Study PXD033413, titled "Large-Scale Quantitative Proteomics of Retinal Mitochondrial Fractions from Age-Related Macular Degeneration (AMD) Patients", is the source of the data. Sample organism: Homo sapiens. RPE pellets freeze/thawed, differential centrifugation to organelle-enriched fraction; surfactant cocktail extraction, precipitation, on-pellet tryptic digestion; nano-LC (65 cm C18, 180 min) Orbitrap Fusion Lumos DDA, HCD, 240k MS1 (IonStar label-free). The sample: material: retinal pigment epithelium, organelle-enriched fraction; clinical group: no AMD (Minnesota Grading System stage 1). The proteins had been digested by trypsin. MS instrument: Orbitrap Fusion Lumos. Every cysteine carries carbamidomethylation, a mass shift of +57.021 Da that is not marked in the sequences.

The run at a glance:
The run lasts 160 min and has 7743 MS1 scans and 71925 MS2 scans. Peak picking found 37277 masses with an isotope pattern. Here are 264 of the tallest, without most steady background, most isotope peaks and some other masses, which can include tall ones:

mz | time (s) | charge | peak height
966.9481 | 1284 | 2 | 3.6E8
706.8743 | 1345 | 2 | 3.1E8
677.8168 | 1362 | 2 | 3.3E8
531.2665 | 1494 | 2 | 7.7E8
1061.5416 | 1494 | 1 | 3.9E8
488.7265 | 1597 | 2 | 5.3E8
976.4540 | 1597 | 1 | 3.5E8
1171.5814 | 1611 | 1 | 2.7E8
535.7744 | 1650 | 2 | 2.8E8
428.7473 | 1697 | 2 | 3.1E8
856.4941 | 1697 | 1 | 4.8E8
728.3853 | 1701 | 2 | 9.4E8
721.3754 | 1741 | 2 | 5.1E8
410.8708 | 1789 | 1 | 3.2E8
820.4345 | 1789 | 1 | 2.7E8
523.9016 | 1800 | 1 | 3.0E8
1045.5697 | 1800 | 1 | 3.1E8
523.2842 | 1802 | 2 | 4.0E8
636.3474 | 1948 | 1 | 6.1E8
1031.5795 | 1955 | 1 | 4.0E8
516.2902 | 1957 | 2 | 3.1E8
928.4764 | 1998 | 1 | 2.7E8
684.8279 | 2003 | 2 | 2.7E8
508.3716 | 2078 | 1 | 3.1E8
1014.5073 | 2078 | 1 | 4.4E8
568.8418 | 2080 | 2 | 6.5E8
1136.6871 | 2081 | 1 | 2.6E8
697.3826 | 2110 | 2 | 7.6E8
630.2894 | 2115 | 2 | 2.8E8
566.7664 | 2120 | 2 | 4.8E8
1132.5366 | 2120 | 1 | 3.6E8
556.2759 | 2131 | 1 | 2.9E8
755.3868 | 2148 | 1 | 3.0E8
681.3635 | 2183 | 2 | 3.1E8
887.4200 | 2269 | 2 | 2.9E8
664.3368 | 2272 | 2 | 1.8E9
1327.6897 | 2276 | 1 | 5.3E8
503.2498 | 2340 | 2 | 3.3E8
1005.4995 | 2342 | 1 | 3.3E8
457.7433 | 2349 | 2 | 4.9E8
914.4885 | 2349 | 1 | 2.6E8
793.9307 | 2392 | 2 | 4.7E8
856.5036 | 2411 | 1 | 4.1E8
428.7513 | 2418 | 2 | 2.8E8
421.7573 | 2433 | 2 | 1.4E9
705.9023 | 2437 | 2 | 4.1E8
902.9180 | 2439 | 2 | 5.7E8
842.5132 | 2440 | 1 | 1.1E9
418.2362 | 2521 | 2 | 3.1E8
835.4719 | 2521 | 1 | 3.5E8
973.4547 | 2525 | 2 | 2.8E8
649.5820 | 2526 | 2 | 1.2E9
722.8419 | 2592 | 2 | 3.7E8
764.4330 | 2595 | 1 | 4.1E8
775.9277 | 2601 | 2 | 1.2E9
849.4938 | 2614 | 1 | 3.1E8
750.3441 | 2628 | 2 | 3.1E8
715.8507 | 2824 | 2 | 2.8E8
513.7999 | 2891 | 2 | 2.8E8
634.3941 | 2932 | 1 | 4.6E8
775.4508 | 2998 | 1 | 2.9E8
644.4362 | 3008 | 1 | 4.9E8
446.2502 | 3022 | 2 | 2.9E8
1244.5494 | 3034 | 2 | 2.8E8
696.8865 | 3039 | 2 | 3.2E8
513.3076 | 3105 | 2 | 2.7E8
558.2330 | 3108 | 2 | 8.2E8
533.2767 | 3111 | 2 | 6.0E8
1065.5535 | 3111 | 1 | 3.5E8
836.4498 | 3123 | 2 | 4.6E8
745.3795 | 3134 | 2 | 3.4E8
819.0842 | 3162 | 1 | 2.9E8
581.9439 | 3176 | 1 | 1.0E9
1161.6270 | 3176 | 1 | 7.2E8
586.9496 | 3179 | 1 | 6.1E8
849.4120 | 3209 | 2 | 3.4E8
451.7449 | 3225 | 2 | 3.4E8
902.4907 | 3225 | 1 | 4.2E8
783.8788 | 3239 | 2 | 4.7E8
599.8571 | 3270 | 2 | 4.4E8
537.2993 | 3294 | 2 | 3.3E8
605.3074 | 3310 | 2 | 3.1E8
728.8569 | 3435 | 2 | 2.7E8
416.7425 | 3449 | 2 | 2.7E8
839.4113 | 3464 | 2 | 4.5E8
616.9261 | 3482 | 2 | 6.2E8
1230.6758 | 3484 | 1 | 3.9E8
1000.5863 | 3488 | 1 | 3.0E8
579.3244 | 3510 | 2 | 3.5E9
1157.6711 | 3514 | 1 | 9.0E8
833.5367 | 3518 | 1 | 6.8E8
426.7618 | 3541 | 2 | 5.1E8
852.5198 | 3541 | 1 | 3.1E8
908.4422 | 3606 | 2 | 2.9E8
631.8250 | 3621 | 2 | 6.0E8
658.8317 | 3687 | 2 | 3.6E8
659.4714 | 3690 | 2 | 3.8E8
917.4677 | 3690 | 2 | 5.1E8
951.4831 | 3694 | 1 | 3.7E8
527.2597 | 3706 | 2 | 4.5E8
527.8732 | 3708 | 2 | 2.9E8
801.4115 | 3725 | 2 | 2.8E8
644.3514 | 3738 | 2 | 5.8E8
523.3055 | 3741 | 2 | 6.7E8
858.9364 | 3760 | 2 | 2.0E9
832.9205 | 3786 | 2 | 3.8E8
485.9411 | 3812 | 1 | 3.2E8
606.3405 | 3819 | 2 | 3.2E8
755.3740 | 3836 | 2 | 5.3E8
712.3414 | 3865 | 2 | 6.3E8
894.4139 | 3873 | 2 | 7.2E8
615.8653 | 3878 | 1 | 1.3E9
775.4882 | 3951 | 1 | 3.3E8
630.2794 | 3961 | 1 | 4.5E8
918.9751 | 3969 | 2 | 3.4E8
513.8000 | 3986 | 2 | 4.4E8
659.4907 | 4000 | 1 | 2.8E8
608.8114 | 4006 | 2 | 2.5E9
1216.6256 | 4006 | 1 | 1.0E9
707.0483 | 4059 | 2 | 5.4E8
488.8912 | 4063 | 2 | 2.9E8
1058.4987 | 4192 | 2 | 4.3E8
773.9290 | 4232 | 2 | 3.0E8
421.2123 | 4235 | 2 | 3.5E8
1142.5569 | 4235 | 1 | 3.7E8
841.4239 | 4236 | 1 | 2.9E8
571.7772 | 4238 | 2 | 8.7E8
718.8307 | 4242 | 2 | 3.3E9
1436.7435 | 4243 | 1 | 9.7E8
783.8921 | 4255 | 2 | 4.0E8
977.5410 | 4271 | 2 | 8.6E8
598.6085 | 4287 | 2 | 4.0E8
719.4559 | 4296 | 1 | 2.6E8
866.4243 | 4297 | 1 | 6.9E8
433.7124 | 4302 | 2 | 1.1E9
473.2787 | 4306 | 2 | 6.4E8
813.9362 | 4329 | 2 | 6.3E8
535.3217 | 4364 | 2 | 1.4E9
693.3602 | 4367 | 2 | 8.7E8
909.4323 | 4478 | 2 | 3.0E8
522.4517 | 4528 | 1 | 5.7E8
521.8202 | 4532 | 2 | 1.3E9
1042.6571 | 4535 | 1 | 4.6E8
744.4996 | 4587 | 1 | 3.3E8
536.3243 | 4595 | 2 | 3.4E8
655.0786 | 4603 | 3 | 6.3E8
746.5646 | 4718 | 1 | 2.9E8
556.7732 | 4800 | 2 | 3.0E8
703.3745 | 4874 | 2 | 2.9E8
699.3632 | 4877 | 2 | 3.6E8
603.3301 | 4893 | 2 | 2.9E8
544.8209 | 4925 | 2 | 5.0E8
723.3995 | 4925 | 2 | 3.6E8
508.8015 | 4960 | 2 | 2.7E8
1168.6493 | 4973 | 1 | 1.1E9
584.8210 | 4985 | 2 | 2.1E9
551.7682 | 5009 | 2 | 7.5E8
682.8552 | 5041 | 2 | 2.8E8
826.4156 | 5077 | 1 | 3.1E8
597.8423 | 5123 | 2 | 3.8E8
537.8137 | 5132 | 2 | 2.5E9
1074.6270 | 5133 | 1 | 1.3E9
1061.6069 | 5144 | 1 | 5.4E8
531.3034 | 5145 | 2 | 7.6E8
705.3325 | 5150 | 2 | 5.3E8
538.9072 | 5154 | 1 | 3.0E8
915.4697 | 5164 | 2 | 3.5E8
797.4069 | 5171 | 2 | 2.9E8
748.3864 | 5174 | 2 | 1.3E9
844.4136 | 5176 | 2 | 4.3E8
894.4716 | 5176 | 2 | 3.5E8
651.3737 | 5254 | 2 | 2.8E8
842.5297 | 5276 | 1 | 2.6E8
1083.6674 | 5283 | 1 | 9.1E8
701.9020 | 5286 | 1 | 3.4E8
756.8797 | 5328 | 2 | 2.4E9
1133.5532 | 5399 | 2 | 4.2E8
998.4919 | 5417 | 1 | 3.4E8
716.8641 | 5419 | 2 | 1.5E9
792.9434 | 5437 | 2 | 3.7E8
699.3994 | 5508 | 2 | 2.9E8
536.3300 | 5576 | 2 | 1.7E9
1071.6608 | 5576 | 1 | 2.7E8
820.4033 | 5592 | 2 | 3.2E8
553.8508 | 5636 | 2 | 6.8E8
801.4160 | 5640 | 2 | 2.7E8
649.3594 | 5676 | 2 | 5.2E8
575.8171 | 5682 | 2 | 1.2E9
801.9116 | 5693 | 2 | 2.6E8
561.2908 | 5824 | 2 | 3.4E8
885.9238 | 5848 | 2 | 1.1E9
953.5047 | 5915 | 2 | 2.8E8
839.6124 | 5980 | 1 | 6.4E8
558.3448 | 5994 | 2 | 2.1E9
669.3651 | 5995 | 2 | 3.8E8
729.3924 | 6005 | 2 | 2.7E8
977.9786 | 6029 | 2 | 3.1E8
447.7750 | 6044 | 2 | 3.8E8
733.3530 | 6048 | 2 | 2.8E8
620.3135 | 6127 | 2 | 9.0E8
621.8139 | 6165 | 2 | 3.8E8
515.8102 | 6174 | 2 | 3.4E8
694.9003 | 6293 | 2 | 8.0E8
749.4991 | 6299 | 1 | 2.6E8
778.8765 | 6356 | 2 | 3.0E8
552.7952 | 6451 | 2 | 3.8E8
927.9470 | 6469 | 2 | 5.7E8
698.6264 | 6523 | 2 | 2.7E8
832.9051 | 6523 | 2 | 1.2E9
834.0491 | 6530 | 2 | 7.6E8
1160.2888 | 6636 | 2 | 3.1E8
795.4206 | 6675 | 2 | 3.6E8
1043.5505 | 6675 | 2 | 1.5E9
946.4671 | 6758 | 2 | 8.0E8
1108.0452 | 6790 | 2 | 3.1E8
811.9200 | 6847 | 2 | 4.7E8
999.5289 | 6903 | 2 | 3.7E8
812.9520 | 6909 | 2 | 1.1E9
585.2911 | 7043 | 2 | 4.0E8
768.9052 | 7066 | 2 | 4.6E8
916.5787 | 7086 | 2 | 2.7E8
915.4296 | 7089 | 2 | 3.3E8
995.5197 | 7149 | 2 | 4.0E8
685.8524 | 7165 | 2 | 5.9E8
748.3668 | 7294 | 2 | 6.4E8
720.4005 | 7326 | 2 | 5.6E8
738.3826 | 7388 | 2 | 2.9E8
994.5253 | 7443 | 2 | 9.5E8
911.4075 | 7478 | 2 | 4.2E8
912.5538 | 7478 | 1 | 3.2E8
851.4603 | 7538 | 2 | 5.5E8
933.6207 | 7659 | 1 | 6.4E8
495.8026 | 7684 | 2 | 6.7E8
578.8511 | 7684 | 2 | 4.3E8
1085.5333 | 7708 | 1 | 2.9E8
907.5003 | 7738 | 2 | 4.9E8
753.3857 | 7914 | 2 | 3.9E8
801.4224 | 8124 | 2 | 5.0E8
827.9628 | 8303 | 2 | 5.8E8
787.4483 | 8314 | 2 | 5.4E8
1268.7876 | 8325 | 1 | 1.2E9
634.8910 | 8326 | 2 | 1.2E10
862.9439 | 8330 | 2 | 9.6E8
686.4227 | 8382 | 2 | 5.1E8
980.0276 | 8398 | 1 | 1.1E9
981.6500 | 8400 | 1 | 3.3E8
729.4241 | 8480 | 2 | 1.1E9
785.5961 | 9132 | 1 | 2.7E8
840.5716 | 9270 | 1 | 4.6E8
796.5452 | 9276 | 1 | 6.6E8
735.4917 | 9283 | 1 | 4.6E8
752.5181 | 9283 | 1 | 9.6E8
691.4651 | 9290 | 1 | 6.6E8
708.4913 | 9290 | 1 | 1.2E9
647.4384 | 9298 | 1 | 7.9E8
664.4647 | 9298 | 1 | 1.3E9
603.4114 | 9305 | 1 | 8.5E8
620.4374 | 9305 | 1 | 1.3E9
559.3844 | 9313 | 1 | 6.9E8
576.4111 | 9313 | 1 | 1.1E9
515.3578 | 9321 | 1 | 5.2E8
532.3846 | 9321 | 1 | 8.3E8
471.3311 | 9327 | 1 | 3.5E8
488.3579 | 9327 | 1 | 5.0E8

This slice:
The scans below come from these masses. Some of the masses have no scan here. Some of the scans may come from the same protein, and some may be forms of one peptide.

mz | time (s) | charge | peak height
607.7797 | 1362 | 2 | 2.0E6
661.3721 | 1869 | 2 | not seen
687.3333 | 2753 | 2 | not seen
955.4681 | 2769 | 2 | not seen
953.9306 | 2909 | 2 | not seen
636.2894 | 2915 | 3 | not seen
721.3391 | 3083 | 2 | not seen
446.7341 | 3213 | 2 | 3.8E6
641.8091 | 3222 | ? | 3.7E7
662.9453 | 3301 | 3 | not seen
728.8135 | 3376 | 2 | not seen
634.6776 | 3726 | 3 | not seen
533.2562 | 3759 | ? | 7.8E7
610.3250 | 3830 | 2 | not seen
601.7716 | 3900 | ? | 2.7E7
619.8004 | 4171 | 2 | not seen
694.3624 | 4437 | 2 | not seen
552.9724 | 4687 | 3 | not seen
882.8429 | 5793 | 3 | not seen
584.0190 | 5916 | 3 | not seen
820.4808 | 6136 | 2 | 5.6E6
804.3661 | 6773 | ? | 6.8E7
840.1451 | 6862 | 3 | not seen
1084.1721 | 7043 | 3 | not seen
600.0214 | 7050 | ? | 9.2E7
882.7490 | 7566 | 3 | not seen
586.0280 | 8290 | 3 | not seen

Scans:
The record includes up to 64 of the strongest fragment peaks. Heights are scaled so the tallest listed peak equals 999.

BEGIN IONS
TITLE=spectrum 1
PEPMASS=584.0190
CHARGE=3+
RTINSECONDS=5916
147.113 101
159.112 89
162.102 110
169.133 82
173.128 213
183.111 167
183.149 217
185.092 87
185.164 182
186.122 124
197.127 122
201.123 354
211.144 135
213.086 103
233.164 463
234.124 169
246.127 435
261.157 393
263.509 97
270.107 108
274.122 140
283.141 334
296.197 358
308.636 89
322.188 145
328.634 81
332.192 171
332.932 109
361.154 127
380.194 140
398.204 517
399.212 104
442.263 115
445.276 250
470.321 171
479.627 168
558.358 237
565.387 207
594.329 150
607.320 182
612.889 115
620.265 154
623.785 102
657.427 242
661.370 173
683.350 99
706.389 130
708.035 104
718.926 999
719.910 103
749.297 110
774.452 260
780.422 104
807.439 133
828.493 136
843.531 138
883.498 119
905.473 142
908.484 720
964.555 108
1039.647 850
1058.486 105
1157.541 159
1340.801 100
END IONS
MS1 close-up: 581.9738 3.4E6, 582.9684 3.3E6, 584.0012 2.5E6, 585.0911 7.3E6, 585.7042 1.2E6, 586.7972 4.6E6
Ion assignments: y1 147.113, a2 173.128, b2-H2O 183.111, b2 201.123, y2 261.157, internal PN[Deamidated]G 270.107, b3-H2O 296.197, y3 332.192, internal PN[Deamidated]GK 398.204, y4 445.276, y5 558.358, y12²⁺ 612.889, y6 657.427, y14²⁺ 718.926, y8 843.531, y10 1039.647
Potential peptides:
1. LSLPN[Deamidated]GKPVSVVLLANK (90%)
Protein: Ras-related protein Rab-38 (RAB38, P57729)

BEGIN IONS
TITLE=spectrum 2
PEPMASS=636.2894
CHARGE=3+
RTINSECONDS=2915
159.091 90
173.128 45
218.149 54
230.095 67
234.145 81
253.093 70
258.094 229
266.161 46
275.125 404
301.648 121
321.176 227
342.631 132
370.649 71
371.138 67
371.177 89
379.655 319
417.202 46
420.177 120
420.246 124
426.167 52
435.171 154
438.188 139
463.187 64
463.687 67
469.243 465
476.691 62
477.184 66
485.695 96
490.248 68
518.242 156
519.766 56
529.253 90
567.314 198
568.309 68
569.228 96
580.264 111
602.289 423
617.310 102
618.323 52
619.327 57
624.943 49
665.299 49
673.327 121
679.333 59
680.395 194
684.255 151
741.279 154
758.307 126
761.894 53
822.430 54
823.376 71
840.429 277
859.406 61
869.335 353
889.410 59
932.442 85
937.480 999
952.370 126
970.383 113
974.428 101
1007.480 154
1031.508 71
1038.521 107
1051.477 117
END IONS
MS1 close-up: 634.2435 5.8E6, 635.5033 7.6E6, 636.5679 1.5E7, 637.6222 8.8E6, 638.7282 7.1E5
Ion assignments: y2 234.145, b2 275.125, y3 321.176, b5²⁺ 342.631, b6²⁺ 371.138, internal PCL 371.177, b3-H2O 420.177, y4 420.246, b7-H2O²⁺ 426.167, b7²⁺ 435.171, b3 438.188, y8²⁺ 469.243, b8-H2O²⁺ 476.691, b8-NH3²⁺ 477.184, b8²⁺ 485.695, internal PCLF 518.242, y9²⁺ 519.766, y5 567.314, b4 569.228, internal PCLFV 617.310, y6 680.395, b5 684.255, b6 741.279, y7 840.429, b7 869.335, y8 937.480, b8-H2O 952.370, b8 970.383, y9 1038.521
Potential peptides:
1. HHYMDGQTPCLFVSSK (99%)
Protein: Mitochondrial Rho GTPase 2 (RHOT2, Q8IXI1)
Probably co-isolated: HHAAYVNNLNVTEEKYQEALAK, 4+, precursor 636.32. Ions: y2 218.149, b4 417.202, b5 580.264, b6 679.333, y7 822.430

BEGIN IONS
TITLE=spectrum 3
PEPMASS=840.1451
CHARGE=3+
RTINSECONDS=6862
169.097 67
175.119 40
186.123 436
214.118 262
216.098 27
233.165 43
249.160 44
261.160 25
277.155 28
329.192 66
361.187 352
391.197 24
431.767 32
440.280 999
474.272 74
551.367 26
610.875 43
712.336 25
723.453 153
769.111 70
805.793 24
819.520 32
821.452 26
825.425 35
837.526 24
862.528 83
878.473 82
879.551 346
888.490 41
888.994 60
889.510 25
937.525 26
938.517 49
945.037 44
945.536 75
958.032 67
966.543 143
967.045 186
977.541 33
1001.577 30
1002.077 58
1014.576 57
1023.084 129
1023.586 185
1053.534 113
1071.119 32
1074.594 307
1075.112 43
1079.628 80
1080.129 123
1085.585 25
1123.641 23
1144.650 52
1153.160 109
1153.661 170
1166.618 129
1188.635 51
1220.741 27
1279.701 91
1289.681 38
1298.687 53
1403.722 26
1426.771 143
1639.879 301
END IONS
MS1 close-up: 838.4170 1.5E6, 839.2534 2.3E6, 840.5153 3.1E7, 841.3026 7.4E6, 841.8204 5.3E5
Ion assignments: internal PA 169.097, y1 175.119, a2 186.123, b2 214.118, internal TN 216.098, internal FI-CO 233.165, internal FI 261.160, y3 329.192, b3 361.187, y8-NH3²⁺ 431.767, y8²⁺ 440.280, b4 474.272, internal PAILR 551.367, y11²⁺ 610.875, y21³⁺ 769.111, y8-NH3 862.528, y8 879.551, y18-NH3²⁺ 958.032, y18²⁺ 966.543, y18²⁺+i 967.045, y9-NH3 977.541, y19-NH3²⁺ 1014.576, y19²⁺ 1023.084, y19²⁺+i 1023.586, y20-NH3²⁺ 1071.119, y20²⁺ 1079.628, y20²⁺+i 1080.129, y21-NH3²⁺ 1144.650, y21²⁺ 1153.160, y21²⁺+i 1153.661, y11 1220.741, b12 1298.687, b15 1639.879
Potential peptides:
1. NVFIIGATNRPDIIDPAILRPGR (90%)
Protein: Transitional endoplasmic reticulum ATPase (VCP, P55072)
Probably co-isolated: YLNTNPVGGLLEYAR, 2+, precursor 840.44. Ions: b2 277.155, b3 391.197, y7 821.452, y8 878.473, y10 1074.594, y11 1188.635, y12 1289.681, y13 1403.722

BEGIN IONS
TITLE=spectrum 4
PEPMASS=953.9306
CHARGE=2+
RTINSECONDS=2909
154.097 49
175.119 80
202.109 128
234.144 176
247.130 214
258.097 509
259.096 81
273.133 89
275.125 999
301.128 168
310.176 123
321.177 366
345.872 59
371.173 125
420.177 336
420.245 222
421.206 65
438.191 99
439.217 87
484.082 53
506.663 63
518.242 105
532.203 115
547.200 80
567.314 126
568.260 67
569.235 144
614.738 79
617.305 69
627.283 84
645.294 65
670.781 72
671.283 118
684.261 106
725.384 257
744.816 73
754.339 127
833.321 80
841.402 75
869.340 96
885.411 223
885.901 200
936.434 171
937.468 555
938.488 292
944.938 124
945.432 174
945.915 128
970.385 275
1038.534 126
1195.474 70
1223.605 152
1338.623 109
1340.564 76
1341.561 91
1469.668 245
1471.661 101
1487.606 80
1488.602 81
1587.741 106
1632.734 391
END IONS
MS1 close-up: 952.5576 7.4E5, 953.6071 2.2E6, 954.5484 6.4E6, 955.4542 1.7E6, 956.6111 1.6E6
The same neutral mass as scan 2, at another charge and at about the same time. Recurring here: that scan's b7, b8, y2, y3, y4, y5, y8 and y9.
Ion assignments: y2 234.144, a2 247.130, internal HY-CO 273.133, b2 275.125, internal HY 301.128, y3 321.177, internal PCL 371.173, b3-H2O 420.177, y4 420.245, internal FVSS 421.206, b3 438.191, internal PCLF 518.242, internal HYMD 547.200, y5 567.314, b4 569.235, b11²⁺ 670.781, b11²⁺+i 671.283, b5 684.261, b7 869.340, y15²⁺ 885.411, y8 937.468, p-H2O²⁺ 944.938, p-NH3²⁺ 945.432, b8 970.385, y9 1038.534, y11 1223.605, y12 1338.623, b11 1340.564, b11+i 1341.561, y13 1469.668, b12 1487.606, b12+i 1488.602, y14 1632.734
Potential peptides:
1. HHYMDGQTPCLFVSSK (99%)
Protein: Mitochondrial Rho GTPase 2 (RHOT2, Q8IXI1)

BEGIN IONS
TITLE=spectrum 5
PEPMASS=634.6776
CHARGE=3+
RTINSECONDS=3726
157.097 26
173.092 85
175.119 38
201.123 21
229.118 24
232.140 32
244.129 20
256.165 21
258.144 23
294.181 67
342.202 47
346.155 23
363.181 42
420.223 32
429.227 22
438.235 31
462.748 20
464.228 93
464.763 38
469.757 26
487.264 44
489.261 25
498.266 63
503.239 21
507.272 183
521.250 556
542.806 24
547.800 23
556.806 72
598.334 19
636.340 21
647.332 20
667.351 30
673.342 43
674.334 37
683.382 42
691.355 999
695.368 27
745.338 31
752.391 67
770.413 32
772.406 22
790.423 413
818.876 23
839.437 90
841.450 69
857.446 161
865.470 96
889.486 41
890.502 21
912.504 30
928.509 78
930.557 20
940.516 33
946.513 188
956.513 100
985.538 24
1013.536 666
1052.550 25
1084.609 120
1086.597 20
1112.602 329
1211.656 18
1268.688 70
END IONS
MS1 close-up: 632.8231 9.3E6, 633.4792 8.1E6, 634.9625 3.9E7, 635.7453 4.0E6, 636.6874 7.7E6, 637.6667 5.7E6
Ion assignments: internal VG 157.097, b2 173.092, y1 175.119, y2 232.140, internal SVG 244.129, internal VGV 256.165, y3-NH3 346.155, y3 363.181, b9-H2O²⁺ 420.223, b9²⁺ 429.227, y4 464.228, b10-H2O²⁺ 469.757, b5 487.264, b11-H2O²⁺ 498.266, y5-H2O 503.239, b11²⁺ 507.272, y5 521.250, b12-H2O²⁺ 547.800, b12²⁺ 556.806, y7-H2O 673.342, y7-NH3 674.334, b7 683.382, y7 691.355, b8 770.413, y8-H2O 772.406, y8 790.423, b9-H2O 839.437, b9 857.446, y18²⁺ 865.470, y9 889.486, y10-H2O 928.509, y10 946.513, b10 956.513, a11 985.538, b11 1013.536, a12 1084.609, b12 1112.602, b14 1268.688
Potential peptides:
1. TASARPVSSVGVVGLGTMGR (99%)
Protein: Peroxisomal bifunctional enzyme (EHHADH, Q08426)

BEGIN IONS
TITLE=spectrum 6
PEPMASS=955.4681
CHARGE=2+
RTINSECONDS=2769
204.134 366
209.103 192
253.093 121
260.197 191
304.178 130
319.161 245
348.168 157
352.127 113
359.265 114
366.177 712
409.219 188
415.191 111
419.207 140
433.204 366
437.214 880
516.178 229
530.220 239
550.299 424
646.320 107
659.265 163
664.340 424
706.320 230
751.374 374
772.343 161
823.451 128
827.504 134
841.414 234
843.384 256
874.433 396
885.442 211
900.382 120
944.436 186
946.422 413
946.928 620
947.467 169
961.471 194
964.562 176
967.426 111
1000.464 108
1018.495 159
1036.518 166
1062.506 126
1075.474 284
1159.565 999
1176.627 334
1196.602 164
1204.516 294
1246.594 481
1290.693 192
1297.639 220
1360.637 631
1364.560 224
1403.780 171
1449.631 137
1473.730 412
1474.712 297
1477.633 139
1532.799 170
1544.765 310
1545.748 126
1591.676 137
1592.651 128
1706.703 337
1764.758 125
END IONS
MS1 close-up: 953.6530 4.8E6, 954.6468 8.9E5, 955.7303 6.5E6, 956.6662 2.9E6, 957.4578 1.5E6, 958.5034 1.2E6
Ion assignments: internal HA 209.103, internal DH 253.093, y2 260.197, b3-H2O 348.168, y3 359.265, b3 366.177, a4 409.219, b4-H2O 419.207, b4 437.214, internal PCEE 516.178, b5 550.299, b6 664.340, b7 751.374, y15²⁺ 841.414, y7 874.433, y8-NH3 944.436, y8 961.471, b10-H2O 1018.495, y9 1062.506, y10 1159.565, y11 1246.594, y12 1360.637, y13 1473.730, y14 1544.765
Potential peptides:
1. LDHALNSPTSPCEEVIK (99%)
Protein: Phytanoyl-CoA hydroxylase-interacting protein-like (PHYHIPL, Q96FC7)

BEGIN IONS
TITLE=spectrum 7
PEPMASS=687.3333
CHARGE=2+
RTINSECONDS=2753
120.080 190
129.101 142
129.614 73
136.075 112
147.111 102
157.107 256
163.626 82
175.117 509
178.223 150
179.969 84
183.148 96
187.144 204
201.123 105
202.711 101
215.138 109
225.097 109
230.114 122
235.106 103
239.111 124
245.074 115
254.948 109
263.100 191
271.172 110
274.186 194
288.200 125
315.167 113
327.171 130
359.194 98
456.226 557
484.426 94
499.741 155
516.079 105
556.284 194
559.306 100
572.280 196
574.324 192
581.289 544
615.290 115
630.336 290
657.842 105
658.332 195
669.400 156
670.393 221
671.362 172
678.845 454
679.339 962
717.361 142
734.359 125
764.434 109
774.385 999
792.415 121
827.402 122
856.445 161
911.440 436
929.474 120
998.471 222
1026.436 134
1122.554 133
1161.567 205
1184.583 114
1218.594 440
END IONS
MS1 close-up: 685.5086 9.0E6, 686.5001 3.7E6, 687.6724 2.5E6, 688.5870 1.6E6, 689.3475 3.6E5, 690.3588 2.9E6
Ion assignments: immonium F 120.080, y1-H2O 157.107, y1 175.117, a2 235.106, b2 263.100, y2 274.186, y8²⁺ 456.226, y9²⁺ 499.741, y10²⁺ 556.284, y5 630.336, y6 717.361, y7 774.385, y8 911.440, y9 998.471
Potential peptides:
1. FDLSHGSPQMVR (99%)
Protein: Kinase suppressor of Ras 1 (KSR1, Q8IVT5)

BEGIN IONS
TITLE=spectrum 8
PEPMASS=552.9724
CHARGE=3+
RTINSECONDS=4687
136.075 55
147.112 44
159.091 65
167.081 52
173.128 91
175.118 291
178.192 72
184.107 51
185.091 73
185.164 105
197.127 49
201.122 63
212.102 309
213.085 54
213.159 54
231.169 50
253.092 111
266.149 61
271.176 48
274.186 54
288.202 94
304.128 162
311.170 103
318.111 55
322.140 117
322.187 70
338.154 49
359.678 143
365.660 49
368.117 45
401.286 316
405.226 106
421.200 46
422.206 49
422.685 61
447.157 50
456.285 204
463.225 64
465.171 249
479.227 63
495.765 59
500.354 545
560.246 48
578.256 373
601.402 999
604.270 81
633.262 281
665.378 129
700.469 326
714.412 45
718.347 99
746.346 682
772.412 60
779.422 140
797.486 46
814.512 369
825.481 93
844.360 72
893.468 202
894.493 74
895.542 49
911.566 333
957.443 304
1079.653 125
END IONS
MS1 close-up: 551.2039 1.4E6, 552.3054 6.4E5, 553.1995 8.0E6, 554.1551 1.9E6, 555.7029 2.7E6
Ion assignments: internal VT-CO 173.128, y1 175.118, internal PN-CO 184.107, internal VL-CO 185.164, internal VT 201.122, internal PN 212.102, internal VL 213.159, internal DH 253.092, internal PAP 266.149, y2-NH3 271.176, y2 288.202, internal PNV 311.170, b6²⁺ 338.154, internal DHD 368.117, y3 401.286, b8²⁺ 422.206, y8²⁺ 456.285, b4 463.225, internal PDHD 465.171, b9²⁺ 479.227, y4 500.354, b5-H2O 560.246, b5 578.256, y5 601.402, internal PDHDPA 633.262, y6 700.469, a7 718.347, b7 746.346, y14²⁺ 772.412, y7-NH3 797.486, y7 814.512, y8 911.566, b9 957.443, y10 1079.653
Potential peptides:
1. IPDHDPAPNVTVLLR (99%)
Protein: Ribosome-binding protein 1 (RRBP1, Q9P2E9)
Probably co-isolated: DPNNLFMVR, 2+, precursor 553.28. Ions: b2 213.085, y2 274.186, y3 405.226, y5 665.378, y6 779.422, y7 893.468

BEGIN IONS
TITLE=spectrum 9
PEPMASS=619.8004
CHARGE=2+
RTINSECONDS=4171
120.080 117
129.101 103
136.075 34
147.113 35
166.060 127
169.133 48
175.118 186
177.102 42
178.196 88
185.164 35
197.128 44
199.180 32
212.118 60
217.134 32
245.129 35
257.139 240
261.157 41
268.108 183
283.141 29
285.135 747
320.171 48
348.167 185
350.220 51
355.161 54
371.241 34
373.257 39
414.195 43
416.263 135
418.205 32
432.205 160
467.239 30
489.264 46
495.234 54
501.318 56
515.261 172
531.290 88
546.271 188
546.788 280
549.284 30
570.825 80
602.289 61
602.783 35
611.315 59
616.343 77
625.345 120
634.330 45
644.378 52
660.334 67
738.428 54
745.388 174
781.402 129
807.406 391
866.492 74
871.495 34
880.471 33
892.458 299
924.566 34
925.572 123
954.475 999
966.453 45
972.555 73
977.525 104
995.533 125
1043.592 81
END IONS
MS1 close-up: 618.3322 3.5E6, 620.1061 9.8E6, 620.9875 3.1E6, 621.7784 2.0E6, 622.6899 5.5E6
Ion assignments: immonium F 120.080, y1 175.118, a2 257.139, b2 285.135, b3-H2O 414.195, y3 416.263, b3 432.205, y4 531.290, y8²⁺ 546.271, y5 660.334, y6 807.406, y7 954.475
Potential peptides:
1. FHFFEDQLR (99%)
Protein: OCIA domain-containing protein 2 (OCIAD2, Q56VL3)
Probably co-isolated: VLHMVGDKPVFSFQPR, 3+, precursor 619.66. Ions: b3 350.220, y5 634.330, y6 781.402, b8 880.471, b9 977.525

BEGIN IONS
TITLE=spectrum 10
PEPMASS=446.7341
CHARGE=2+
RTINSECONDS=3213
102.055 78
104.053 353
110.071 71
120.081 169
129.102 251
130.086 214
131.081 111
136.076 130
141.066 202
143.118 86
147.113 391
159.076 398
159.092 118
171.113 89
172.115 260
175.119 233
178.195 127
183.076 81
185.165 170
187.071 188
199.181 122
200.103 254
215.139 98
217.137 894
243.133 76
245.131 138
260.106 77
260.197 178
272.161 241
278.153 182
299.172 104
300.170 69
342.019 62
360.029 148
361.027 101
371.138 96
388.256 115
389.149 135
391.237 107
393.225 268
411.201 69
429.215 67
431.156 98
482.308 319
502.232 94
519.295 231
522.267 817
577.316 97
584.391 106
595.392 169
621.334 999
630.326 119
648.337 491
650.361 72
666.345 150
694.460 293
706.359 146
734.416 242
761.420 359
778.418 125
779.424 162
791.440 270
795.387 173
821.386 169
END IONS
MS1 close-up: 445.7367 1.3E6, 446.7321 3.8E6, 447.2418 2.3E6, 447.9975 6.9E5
Ion assignments: immonium E 102.055, immonium M 104.053, y1-H2O 129.102, y1-NH3 130.086, y1 147.113, a2 217.137, b2 245.131, internal MGA 260.106, y2 260.197, y4 388.256, internal EMGA 389.149, y5 519.295, y6-H2O 630.326, y6 648.337, y7 761.420
Potential peptides:
1. MLEMGAIK (80%)
Protein: CMP-N-acetylneuraminate-beta-galactosamide-alpha-2,3-sialyltransferase 4 (ST3GAL4, Q11206), if the peptide is right
Probably co-isolated: TGLVEFAR, 2+, precursor 446.75. Ions: b2 159.076, y1 175.119, b3 272.161, y3 393.225, y4 522.267, y5 621.334, y6 734.416, y7 791.440

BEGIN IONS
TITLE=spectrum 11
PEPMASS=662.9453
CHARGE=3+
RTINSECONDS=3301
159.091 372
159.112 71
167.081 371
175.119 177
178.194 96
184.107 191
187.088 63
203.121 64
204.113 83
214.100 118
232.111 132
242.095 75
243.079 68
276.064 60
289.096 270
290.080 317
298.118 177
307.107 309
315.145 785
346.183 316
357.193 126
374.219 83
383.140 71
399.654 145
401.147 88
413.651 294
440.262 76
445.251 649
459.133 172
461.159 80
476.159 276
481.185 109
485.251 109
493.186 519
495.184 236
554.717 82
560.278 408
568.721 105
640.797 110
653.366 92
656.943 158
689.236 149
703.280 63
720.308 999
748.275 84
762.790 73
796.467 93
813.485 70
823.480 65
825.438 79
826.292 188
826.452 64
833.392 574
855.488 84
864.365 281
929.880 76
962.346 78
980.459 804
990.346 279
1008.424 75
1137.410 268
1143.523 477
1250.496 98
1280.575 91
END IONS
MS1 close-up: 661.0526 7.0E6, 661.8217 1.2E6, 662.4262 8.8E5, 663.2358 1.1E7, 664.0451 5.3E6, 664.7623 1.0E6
Ion assignments: y1 175.119, a2 232.111, b2-H2O 242.095, b2-NH3 243.079, internal CD 276.064, internal EC 290.080, y3 346.183, b4-NH3 401.147, b7-H2O²⁺ 413.651, y4 445.251, internal CHY 461.159, b8-H2O²⁺ 495.184, y5 560.278, b9-H2O²⁺ 568.721, y10²⁺ 640.797, p-H2O³⁺ 656.943, b6-H2O 689.236, y6-NH3 703.280, y6 720.308, b12-H2O²⁺ 762.790, b7-H2O 826.292, y7 833.392, y14²⁺ 864.365, y15²⁺ 929.880, y8 980.459, b8-NH3 990.346, b9-NH3 1137.410, y9 1143.523, b10-NH3 1250.496, y10 1280.575
Potential peptides:
1. QMGTECHYFICDVGNR (99%)
Protein: Short-chain dehydrogenase/reductase 3 (DHRS3, O75911)

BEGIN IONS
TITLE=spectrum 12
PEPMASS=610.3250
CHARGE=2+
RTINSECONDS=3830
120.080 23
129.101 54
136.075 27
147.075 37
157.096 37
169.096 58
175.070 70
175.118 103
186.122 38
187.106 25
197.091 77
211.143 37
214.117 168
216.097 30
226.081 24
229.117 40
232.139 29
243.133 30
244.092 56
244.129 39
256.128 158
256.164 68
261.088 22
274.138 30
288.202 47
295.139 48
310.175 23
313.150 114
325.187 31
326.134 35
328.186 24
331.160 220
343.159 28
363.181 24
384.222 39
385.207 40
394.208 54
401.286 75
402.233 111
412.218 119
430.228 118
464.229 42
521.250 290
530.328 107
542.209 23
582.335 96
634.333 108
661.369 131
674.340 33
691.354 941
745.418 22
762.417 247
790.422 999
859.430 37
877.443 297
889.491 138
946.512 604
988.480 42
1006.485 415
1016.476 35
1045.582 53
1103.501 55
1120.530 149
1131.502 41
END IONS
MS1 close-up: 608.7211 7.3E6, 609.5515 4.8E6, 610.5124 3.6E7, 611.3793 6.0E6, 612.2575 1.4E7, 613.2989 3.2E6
Relative to scan 5, the neutral mass is about 682.38 Da lighter. The peaks in common include scan 5's y2, y3, y4, y5, y7, y8, y9 and y10. Shifted by that mass: that scan's b9 to 175.070 (b2 here), b10 to 274.138 (b3 here), b11 to 331.160 (b4 here), b12 to 430.228 (b5 here).
Ion assignments: internal VG-CO 129.101, a2 147.075, internal VG 157.096, internal SV-H2O 169.096, b2 175.070, y1 175.118, internal SV 187.106, y2 232.139, internal SVG 244.129, b3-H2O 256.128, internal VGV 256.164, b3 274.138, b4-H2O 313.150, b4 331.160, y3 363.181, a5 402.233, b5-H2O 412.218, b5 430.228, y4 464.229, y5 521.250, y6 634.333, y7 691.354, y8 790.422, y9 889.491, y10 946.512, y11 1045.582
Potential peptides:
1. SSVGVVGLGTMGR (99%)
Protein: Peroxisomal bifunctional enzyme (EHHADH, Q08426)

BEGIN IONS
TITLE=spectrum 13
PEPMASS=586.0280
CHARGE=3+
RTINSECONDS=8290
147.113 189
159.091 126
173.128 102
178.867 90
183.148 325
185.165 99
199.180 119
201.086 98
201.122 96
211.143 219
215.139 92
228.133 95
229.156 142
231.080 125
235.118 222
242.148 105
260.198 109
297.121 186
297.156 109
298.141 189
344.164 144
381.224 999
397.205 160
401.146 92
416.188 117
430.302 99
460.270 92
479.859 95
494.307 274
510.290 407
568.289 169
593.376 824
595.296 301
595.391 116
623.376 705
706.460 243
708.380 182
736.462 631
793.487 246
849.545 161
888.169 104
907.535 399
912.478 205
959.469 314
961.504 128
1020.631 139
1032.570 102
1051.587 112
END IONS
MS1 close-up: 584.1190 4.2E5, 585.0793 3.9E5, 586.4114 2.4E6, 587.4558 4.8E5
Ion assignments: y1 147.113, internal SI-CO 173.128, a2 183.148, internal AE 201.086, internal SI 201.122, b2 211.143, internal LN 228.133, internal PH 235.118, internal PAE 298.141, y3 381.224, internal PAEV 397.205, y4 494.307, b5 510.290, y5 593.376, b6 623.376, y6 706.460, b7 736.462, y7 793.487, b8 849.545, y8 907.535
Potential peptides:
1. IPAEVLILNSIVLPHK (99%)
Protein: Mannose-1-phosphate guanylyltransferase regulatory subunit alpha (GMPPA, Q96IJ6)

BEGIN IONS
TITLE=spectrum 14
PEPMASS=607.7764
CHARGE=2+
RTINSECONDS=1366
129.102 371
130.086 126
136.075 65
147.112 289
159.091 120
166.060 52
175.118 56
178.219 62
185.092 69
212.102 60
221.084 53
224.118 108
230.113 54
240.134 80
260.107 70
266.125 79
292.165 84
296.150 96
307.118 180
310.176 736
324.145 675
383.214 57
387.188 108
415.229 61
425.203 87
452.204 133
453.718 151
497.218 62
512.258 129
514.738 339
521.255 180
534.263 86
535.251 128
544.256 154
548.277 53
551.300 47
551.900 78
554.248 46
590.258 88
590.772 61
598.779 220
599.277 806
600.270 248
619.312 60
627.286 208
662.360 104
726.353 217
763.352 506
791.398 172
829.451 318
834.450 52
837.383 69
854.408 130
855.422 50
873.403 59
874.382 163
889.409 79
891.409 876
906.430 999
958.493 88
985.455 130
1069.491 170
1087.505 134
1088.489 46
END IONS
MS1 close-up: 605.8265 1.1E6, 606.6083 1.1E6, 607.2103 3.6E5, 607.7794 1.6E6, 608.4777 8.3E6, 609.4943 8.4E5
Ion assignments: immonium W 159.091, y1 175.118, a2 296.150, b2 324.145, b3 452.204, y9²⁺ 514.738, y7 763.352, y8-H2O 873.403, y8-NH3 874.382, y8 891.409
Potential peptides:
1. WHQGVNCASR (90%)
Protein: Arylsulfatase D (ARSD, P51689)
Probably co-isolated: EKEPIAASTNR, 2+, precursor 608.32. Ions: b3 387.188, y5 548.277, y6 619.312, y8 829.451, y9 958.493

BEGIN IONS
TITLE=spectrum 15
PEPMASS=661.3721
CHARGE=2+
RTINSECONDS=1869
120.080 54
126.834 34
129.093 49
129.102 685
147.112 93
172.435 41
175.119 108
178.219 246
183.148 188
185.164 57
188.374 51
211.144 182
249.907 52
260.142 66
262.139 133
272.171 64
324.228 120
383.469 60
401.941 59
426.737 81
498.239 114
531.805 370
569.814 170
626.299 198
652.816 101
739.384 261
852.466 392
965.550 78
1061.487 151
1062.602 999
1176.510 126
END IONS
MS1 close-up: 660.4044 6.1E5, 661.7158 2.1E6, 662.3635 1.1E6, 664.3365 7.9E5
Ion assignments: y1 175.119, internal PI-CO 183.148, internal PI 211.144, b2 260.142, internal PIL 324.228, y7²⁺ 426.737, y4 498.239, y9²⁺ 531.805, y5 626.299, y6 739.384, y7 852.466, y8 965.550, y9 1062.602
Potential peptides:
1. MKPILLQGHER (99%)
Protein: Eukaryotic translation initiation factor 3 subunit I (EIF3I, Q13347)

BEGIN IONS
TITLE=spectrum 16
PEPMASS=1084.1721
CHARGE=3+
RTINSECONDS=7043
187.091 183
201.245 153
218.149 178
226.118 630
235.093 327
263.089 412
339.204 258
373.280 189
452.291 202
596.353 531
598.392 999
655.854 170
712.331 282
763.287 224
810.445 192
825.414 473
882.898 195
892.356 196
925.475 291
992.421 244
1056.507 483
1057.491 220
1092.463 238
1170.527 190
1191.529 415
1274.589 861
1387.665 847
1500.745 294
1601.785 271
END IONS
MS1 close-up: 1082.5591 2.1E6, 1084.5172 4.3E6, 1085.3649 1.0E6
Ion assignments: y2 218.149, a2 235.093, b2 263.089, y5 596.353, y7 810.445, b8 892.356, y8 925.475, y9 1056.507, b10 1092.463, y10-NH3 1170.527, b11 1191.529, y11 1274.589, y12 1387.665, y13 1500.745, y14 1601.785
Potential peptides:
1. MMVDKDGDVTVTNDGATILSMMDVDHQIAK (90%)
Protein: T-complex protein 1 subunit epsilon (CCT5, P48643)

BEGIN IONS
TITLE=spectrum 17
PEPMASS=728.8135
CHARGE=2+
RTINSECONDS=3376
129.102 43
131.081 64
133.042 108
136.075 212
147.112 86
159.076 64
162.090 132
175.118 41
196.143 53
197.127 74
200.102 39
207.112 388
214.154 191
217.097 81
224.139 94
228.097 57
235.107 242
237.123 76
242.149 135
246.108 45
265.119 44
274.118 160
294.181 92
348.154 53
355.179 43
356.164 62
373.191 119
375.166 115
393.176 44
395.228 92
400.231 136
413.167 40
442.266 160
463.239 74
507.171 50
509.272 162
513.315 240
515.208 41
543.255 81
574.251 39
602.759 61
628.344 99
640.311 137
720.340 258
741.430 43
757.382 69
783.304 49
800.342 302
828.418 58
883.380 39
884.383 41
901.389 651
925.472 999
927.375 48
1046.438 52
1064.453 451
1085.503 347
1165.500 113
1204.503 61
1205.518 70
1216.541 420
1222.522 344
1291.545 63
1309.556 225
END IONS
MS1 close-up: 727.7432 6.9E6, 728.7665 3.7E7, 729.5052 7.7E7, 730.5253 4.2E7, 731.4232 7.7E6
Ion assignments: y1-H2O 129.102, internal GT-CO 131.081, immonium C(cam) 133.042, immonium Y 136.075, y1 147.112, internal GT 159.076, a2 207.112, b2-H2O 217.097, internal SGT-H2O 228.097, b2 235.107, internal TY-CO 237.123, internal SGT 246.108, internal TY 265.119, b3-H2O 274.118, y2 294.181, b4-H2O 375.166, b4 393.176, y3 395.228, internal TCMN 507.171, y4 509.272, y9-H2O²⁺ 574.251, y10-H2O²⁺ 602.759, y5 640.311, y6 800.342, y7-H2O 883.380, y7-H2O+i 884.383, y7 901.389, y8-H2O 1046.438, y8 1064.453, y9 1165.500, y10-H2O 1204.503, y10 1222.522, y11-H2O 1291.545, y11 1309.556
Potential peptides:
1. FSGTYTCMNTFK (99%)
Protein: Short-chain dehydrogenase/reductase 3 (DHRS3, O75911)

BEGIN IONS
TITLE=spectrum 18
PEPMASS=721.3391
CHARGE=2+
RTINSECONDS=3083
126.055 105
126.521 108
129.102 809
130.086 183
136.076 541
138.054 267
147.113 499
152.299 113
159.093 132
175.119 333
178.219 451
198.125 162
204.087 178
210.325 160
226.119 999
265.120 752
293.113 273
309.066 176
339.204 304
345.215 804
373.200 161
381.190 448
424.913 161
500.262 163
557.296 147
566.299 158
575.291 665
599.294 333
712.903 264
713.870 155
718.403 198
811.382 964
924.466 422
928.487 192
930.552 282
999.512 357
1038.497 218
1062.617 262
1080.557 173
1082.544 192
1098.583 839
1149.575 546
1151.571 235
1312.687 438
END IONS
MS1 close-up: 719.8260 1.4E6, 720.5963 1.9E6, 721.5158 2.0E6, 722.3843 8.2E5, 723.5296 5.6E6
Ion assignments: y1-H2O 129.102, y1-NH3 130.086, immonium Y 136.076, y1 147.113, immonium W 159.093, a2 265.120, b2 293.113, internal PQL 339.204, y9²⁺ 575.291, y4 599.294, y6 811.382, y7 924.466, y9 1149.575
Potential peptides:
1. YEPQLPDHWEK (99%)
Protein: Laminin subunit beta-1 (LAMB1, P07942)

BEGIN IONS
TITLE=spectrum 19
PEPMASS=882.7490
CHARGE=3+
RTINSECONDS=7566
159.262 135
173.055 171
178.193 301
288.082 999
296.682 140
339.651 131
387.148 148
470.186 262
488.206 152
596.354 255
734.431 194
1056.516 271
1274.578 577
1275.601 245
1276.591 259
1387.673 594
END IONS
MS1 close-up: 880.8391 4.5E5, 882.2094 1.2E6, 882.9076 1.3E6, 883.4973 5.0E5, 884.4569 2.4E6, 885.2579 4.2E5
Against scan 16, the neutral mass is about 604.27 Da lighter. Shared peaks include that scan's y5, y9, y11 and y12. Moved by the same mass: that scan's b8 to 288.082 (b3 here), b10 to 488.206 (b5 here).
Ion assignments: b2 173.055, b3 288.082, b4 387.148, b5-H2O 470.186, b5 488.206, y5 596.354, y9 1056.516, y11 1274.578, y12 1387.673
Potential peptides:
1. DGDVTVTNDGATILSMMDVDHQIAK (90%)
Protein: T-complex protein 1 subunit epsilon (CCT5, P48643)

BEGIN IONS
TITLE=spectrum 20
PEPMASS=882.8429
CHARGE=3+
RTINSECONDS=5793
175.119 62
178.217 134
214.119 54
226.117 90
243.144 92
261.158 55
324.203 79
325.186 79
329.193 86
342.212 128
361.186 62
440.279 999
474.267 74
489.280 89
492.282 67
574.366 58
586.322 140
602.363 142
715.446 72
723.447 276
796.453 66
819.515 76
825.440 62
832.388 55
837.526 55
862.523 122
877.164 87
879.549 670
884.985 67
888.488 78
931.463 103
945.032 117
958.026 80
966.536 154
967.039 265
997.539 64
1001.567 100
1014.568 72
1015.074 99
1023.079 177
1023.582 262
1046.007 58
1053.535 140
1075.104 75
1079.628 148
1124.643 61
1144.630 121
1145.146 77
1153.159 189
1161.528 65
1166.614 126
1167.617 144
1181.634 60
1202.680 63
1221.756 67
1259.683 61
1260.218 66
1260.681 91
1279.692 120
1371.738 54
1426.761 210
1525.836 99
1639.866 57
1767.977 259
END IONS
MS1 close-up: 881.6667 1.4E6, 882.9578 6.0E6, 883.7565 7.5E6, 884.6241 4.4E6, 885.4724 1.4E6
Compared with scan 3, the neutral mass is about 128.09 Da heavier. Shared peaks include scan 3's y1, y3, y8, y8²⁺, y18²⁺, y19²⁺, y20²⁺ and y21²⁺. Shifted by that mass: that scan's b2 to 342.212 (b3 here), b3 to 489.280 (b4 here), b4 to 602.363 (b5 here), b12 to 1426.761 (b13 here), b15 to 1767.977 (b16 here).
Ion assignments: y1 175.119, internal NV 214.119, b2-NH3 226.117, b2 243.144, internal FI 261.158, b3-H2O 324.203, b3-NH3 325.186, y3 329.193, b3 342.212, internal NVF 361.186, y8²⁺ 440.279, internal NVFI 474.267, b4 489.280, a5 574.366, b5 602.363, b6 715.446, y8-NH3 862.523, p-NH3³⁺ 877.164, y8 879.549, y18-NH3²⁺ 958.026, y18²⁺ 966.536, y18²⁺+i 967.039, y19-NH3²⁺ 1014.568, y19-NH3²⁺+i 1015.074, y19²⁺ 1023.079, y19²⁺+i 1023.582, y20²⁺ 1079.628, y21-NH3²⁺ 1144.630, y21²⁺ 1153.159, y22²⁺ 1202.680, b13 1426.761, b16 1767.977
Potential peptides:
1. KNVFIIGATNRPDIIDPAILRPGR (90%)
Protein: Transitional endoplasmic reticulum ATPase (VCP, P55072)

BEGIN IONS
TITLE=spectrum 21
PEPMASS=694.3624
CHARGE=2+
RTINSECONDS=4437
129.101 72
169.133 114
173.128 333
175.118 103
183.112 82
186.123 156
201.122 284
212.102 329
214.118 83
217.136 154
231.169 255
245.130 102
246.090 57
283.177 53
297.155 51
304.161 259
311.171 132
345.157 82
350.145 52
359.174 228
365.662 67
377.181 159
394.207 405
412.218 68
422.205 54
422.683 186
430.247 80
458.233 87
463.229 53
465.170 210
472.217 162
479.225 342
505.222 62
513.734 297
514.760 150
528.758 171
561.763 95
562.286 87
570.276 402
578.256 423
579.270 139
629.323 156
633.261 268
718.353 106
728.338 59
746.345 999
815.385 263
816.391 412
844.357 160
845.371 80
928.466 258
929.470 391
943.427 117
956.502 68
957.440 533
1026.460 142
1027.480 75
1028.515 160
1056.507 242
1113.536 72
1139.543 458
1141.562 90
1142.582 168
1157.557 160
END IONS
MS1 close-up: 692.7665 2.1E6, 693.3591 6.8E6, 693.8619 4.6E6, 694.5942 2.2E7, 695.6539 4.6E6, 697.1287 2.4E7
Relative to scan 8, the neutral mass is about 269.19 Da lighter. The peaks in common include scan 8's b4, b5, b7, b8²⁺, b9 and b9²⁺. Moved by the same mass: scan 8's y4 to 231.169 (y2 here).
Ion assignments: y2 231.169, internal PNV 311.171, internal PDH 350.145, internal PNVT 412.218, b8²⁺ 422.205, b4 463.229, internal PDHD 465.170, b9²⁺ 479.225, b10²⁺ 528.758, b11-H2O²⁺ 570.276, b5 578.256, internal PDHDPA 633.261, a7 718.353, b7-H2O 728.338, b7 746.345, b9 957.440, a10 1028.515, b10 1056.507, b11-H2O 1139.543, b11 1157.557
Potential peptides:
1. IPDHDPAPNVTVL (99%)
Protein: Ribosome-binding protein 1 (RRBP1, Q9P2E9)

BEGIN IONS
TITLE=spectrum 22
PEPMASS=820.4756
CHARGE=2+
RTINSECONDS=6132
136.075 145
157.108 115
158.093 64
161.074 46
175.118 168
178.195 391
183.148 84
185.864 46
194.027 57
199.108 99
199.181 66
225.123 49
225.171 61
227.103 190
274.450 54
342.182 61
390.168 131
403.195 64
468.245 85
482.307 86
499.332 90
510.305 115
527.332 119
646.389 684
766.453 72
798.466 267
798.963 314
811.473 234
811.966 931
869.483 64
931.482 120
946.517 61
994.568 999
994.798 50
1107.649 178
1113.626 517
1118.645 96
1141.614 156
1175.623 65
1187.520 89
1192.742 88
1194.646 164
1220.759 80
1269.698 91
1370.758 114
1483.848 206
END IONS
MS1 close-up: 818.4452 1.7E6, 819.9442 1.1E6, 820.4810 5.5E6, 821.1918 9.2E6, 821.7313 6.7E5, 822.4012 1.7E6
Ion assignments: y1-H2O 157.108, y1-NH3 158.093, y1 175.118, y4-NH3 403.195, internal PAALD 468.245, a5 499.332, b5-NH3 510.305, b5 527.332, y6 646.389, b8 766.453, p-H2O²⁺ 811.473, p-NH3²⁺ 811.966, b10 994.568, b11 1107.649, y11 1113.626, a12 1192.742, b12 1220.759, y13 1269.698, y14 1370.758, y15 1483.848
Potential peptides:
1. RLTGVPAALDLITSGR (99%)
Protein: Peroxisomal bifunctional enzyme (EHHADH, Q08426)

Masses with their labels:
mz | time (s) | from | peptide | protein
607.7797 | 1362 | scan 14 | WHQGVNCASR | ARSD
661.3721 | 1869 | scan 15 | MKPILLQGHER | EIF3I
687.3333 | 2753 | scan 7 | FDLSHGSPQMVR | KSR1
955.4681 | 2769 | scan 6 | LDHALNSPTSPCEEVIK | PHYHIPL
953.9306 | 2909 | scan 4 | HHYMDGQTPCLFVSSK | RHOT2
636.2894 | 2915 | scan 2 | HHYMDGQTPCLFVSSK | RHOT2
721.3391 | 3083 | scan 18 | YEPQLPDHWEK | LAMB1
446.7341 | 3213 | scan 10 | MLEMGAIK (uncertain) | ST3GAL4, if the peptide is right
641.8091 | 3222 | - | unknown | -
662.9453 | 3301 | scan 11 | QMGTECHYFICDVGNR | DHRS3
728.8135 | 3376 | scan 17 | FSGTYTCMNTFK | DHRS3
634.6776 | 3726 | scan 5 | TASARPVSSVGVVGLGTMGR | EHHADH
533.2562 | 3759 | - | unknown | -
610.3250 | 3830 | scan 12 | SSVGVVGLGTMGR | EHHADH
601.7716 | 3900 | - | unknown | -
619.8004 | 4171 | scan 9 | FHFFEDQLR | OCIAD2
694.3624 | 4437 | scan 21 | IPDHDPAPNVTVL | RRBP1
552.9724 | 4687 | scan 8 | IPDHDPAPNVTVLLR | RRBP1
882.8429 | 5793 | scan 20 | KNVFIIGATNRPDIIDPAILRPGR | VCP
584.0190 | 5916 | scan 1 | LSLPN[Deamidated]GKPVSVVLLANK | RAB38
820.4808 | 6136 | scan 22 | RLTGVPAALDLITSGR | EHHADH
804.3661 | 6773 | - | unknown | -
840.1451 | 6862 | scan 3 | NVFIIGATNRPDIIDPAILRPGR | VCP
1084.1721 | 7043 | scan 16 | MMVDKDGDVTVTNDGATILSMMDVDHQIAK | CCT5
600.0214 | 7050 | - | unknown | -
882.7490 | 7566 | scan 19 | DGDVTVTNDGATILSMMDVDHQIAK | CCT5
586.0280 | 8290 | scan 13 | IPAEVLILNSIVLPHK | GMPPA

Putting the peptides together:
- Scans 3 and 20: 2 peptides of Transitional endoplasmic reticulum ATPase (VCP, P55072). These scans cover residues 615-638 of its 806 residues.
- Scans 5, 12 and 22: 3 peptides of Peroxisomal bifunctional enzyme (EHHADH, Q08426). These scans cover residues 141-156 and 291-310 of its 723 residues.
- Scans 8 and 21: 2 peptides of Ribosome-binding protein 1 (RRBP1, Q9P2E9). These scans cover residues 83-97 of its 1410 residues.
- Scans 11 and 17: 2 peptides of Short-chain dehydrogenase/reductase 3 (DHRS3, O75911). These scans cover residues 85-100 and 288-299 of its 302 residues.
- Scans 16 and 19: 2 peptides of T-complex protein 1 subunit epsilon (CCT5, P48643). These scans cover residues 60-89 of its 541 residues.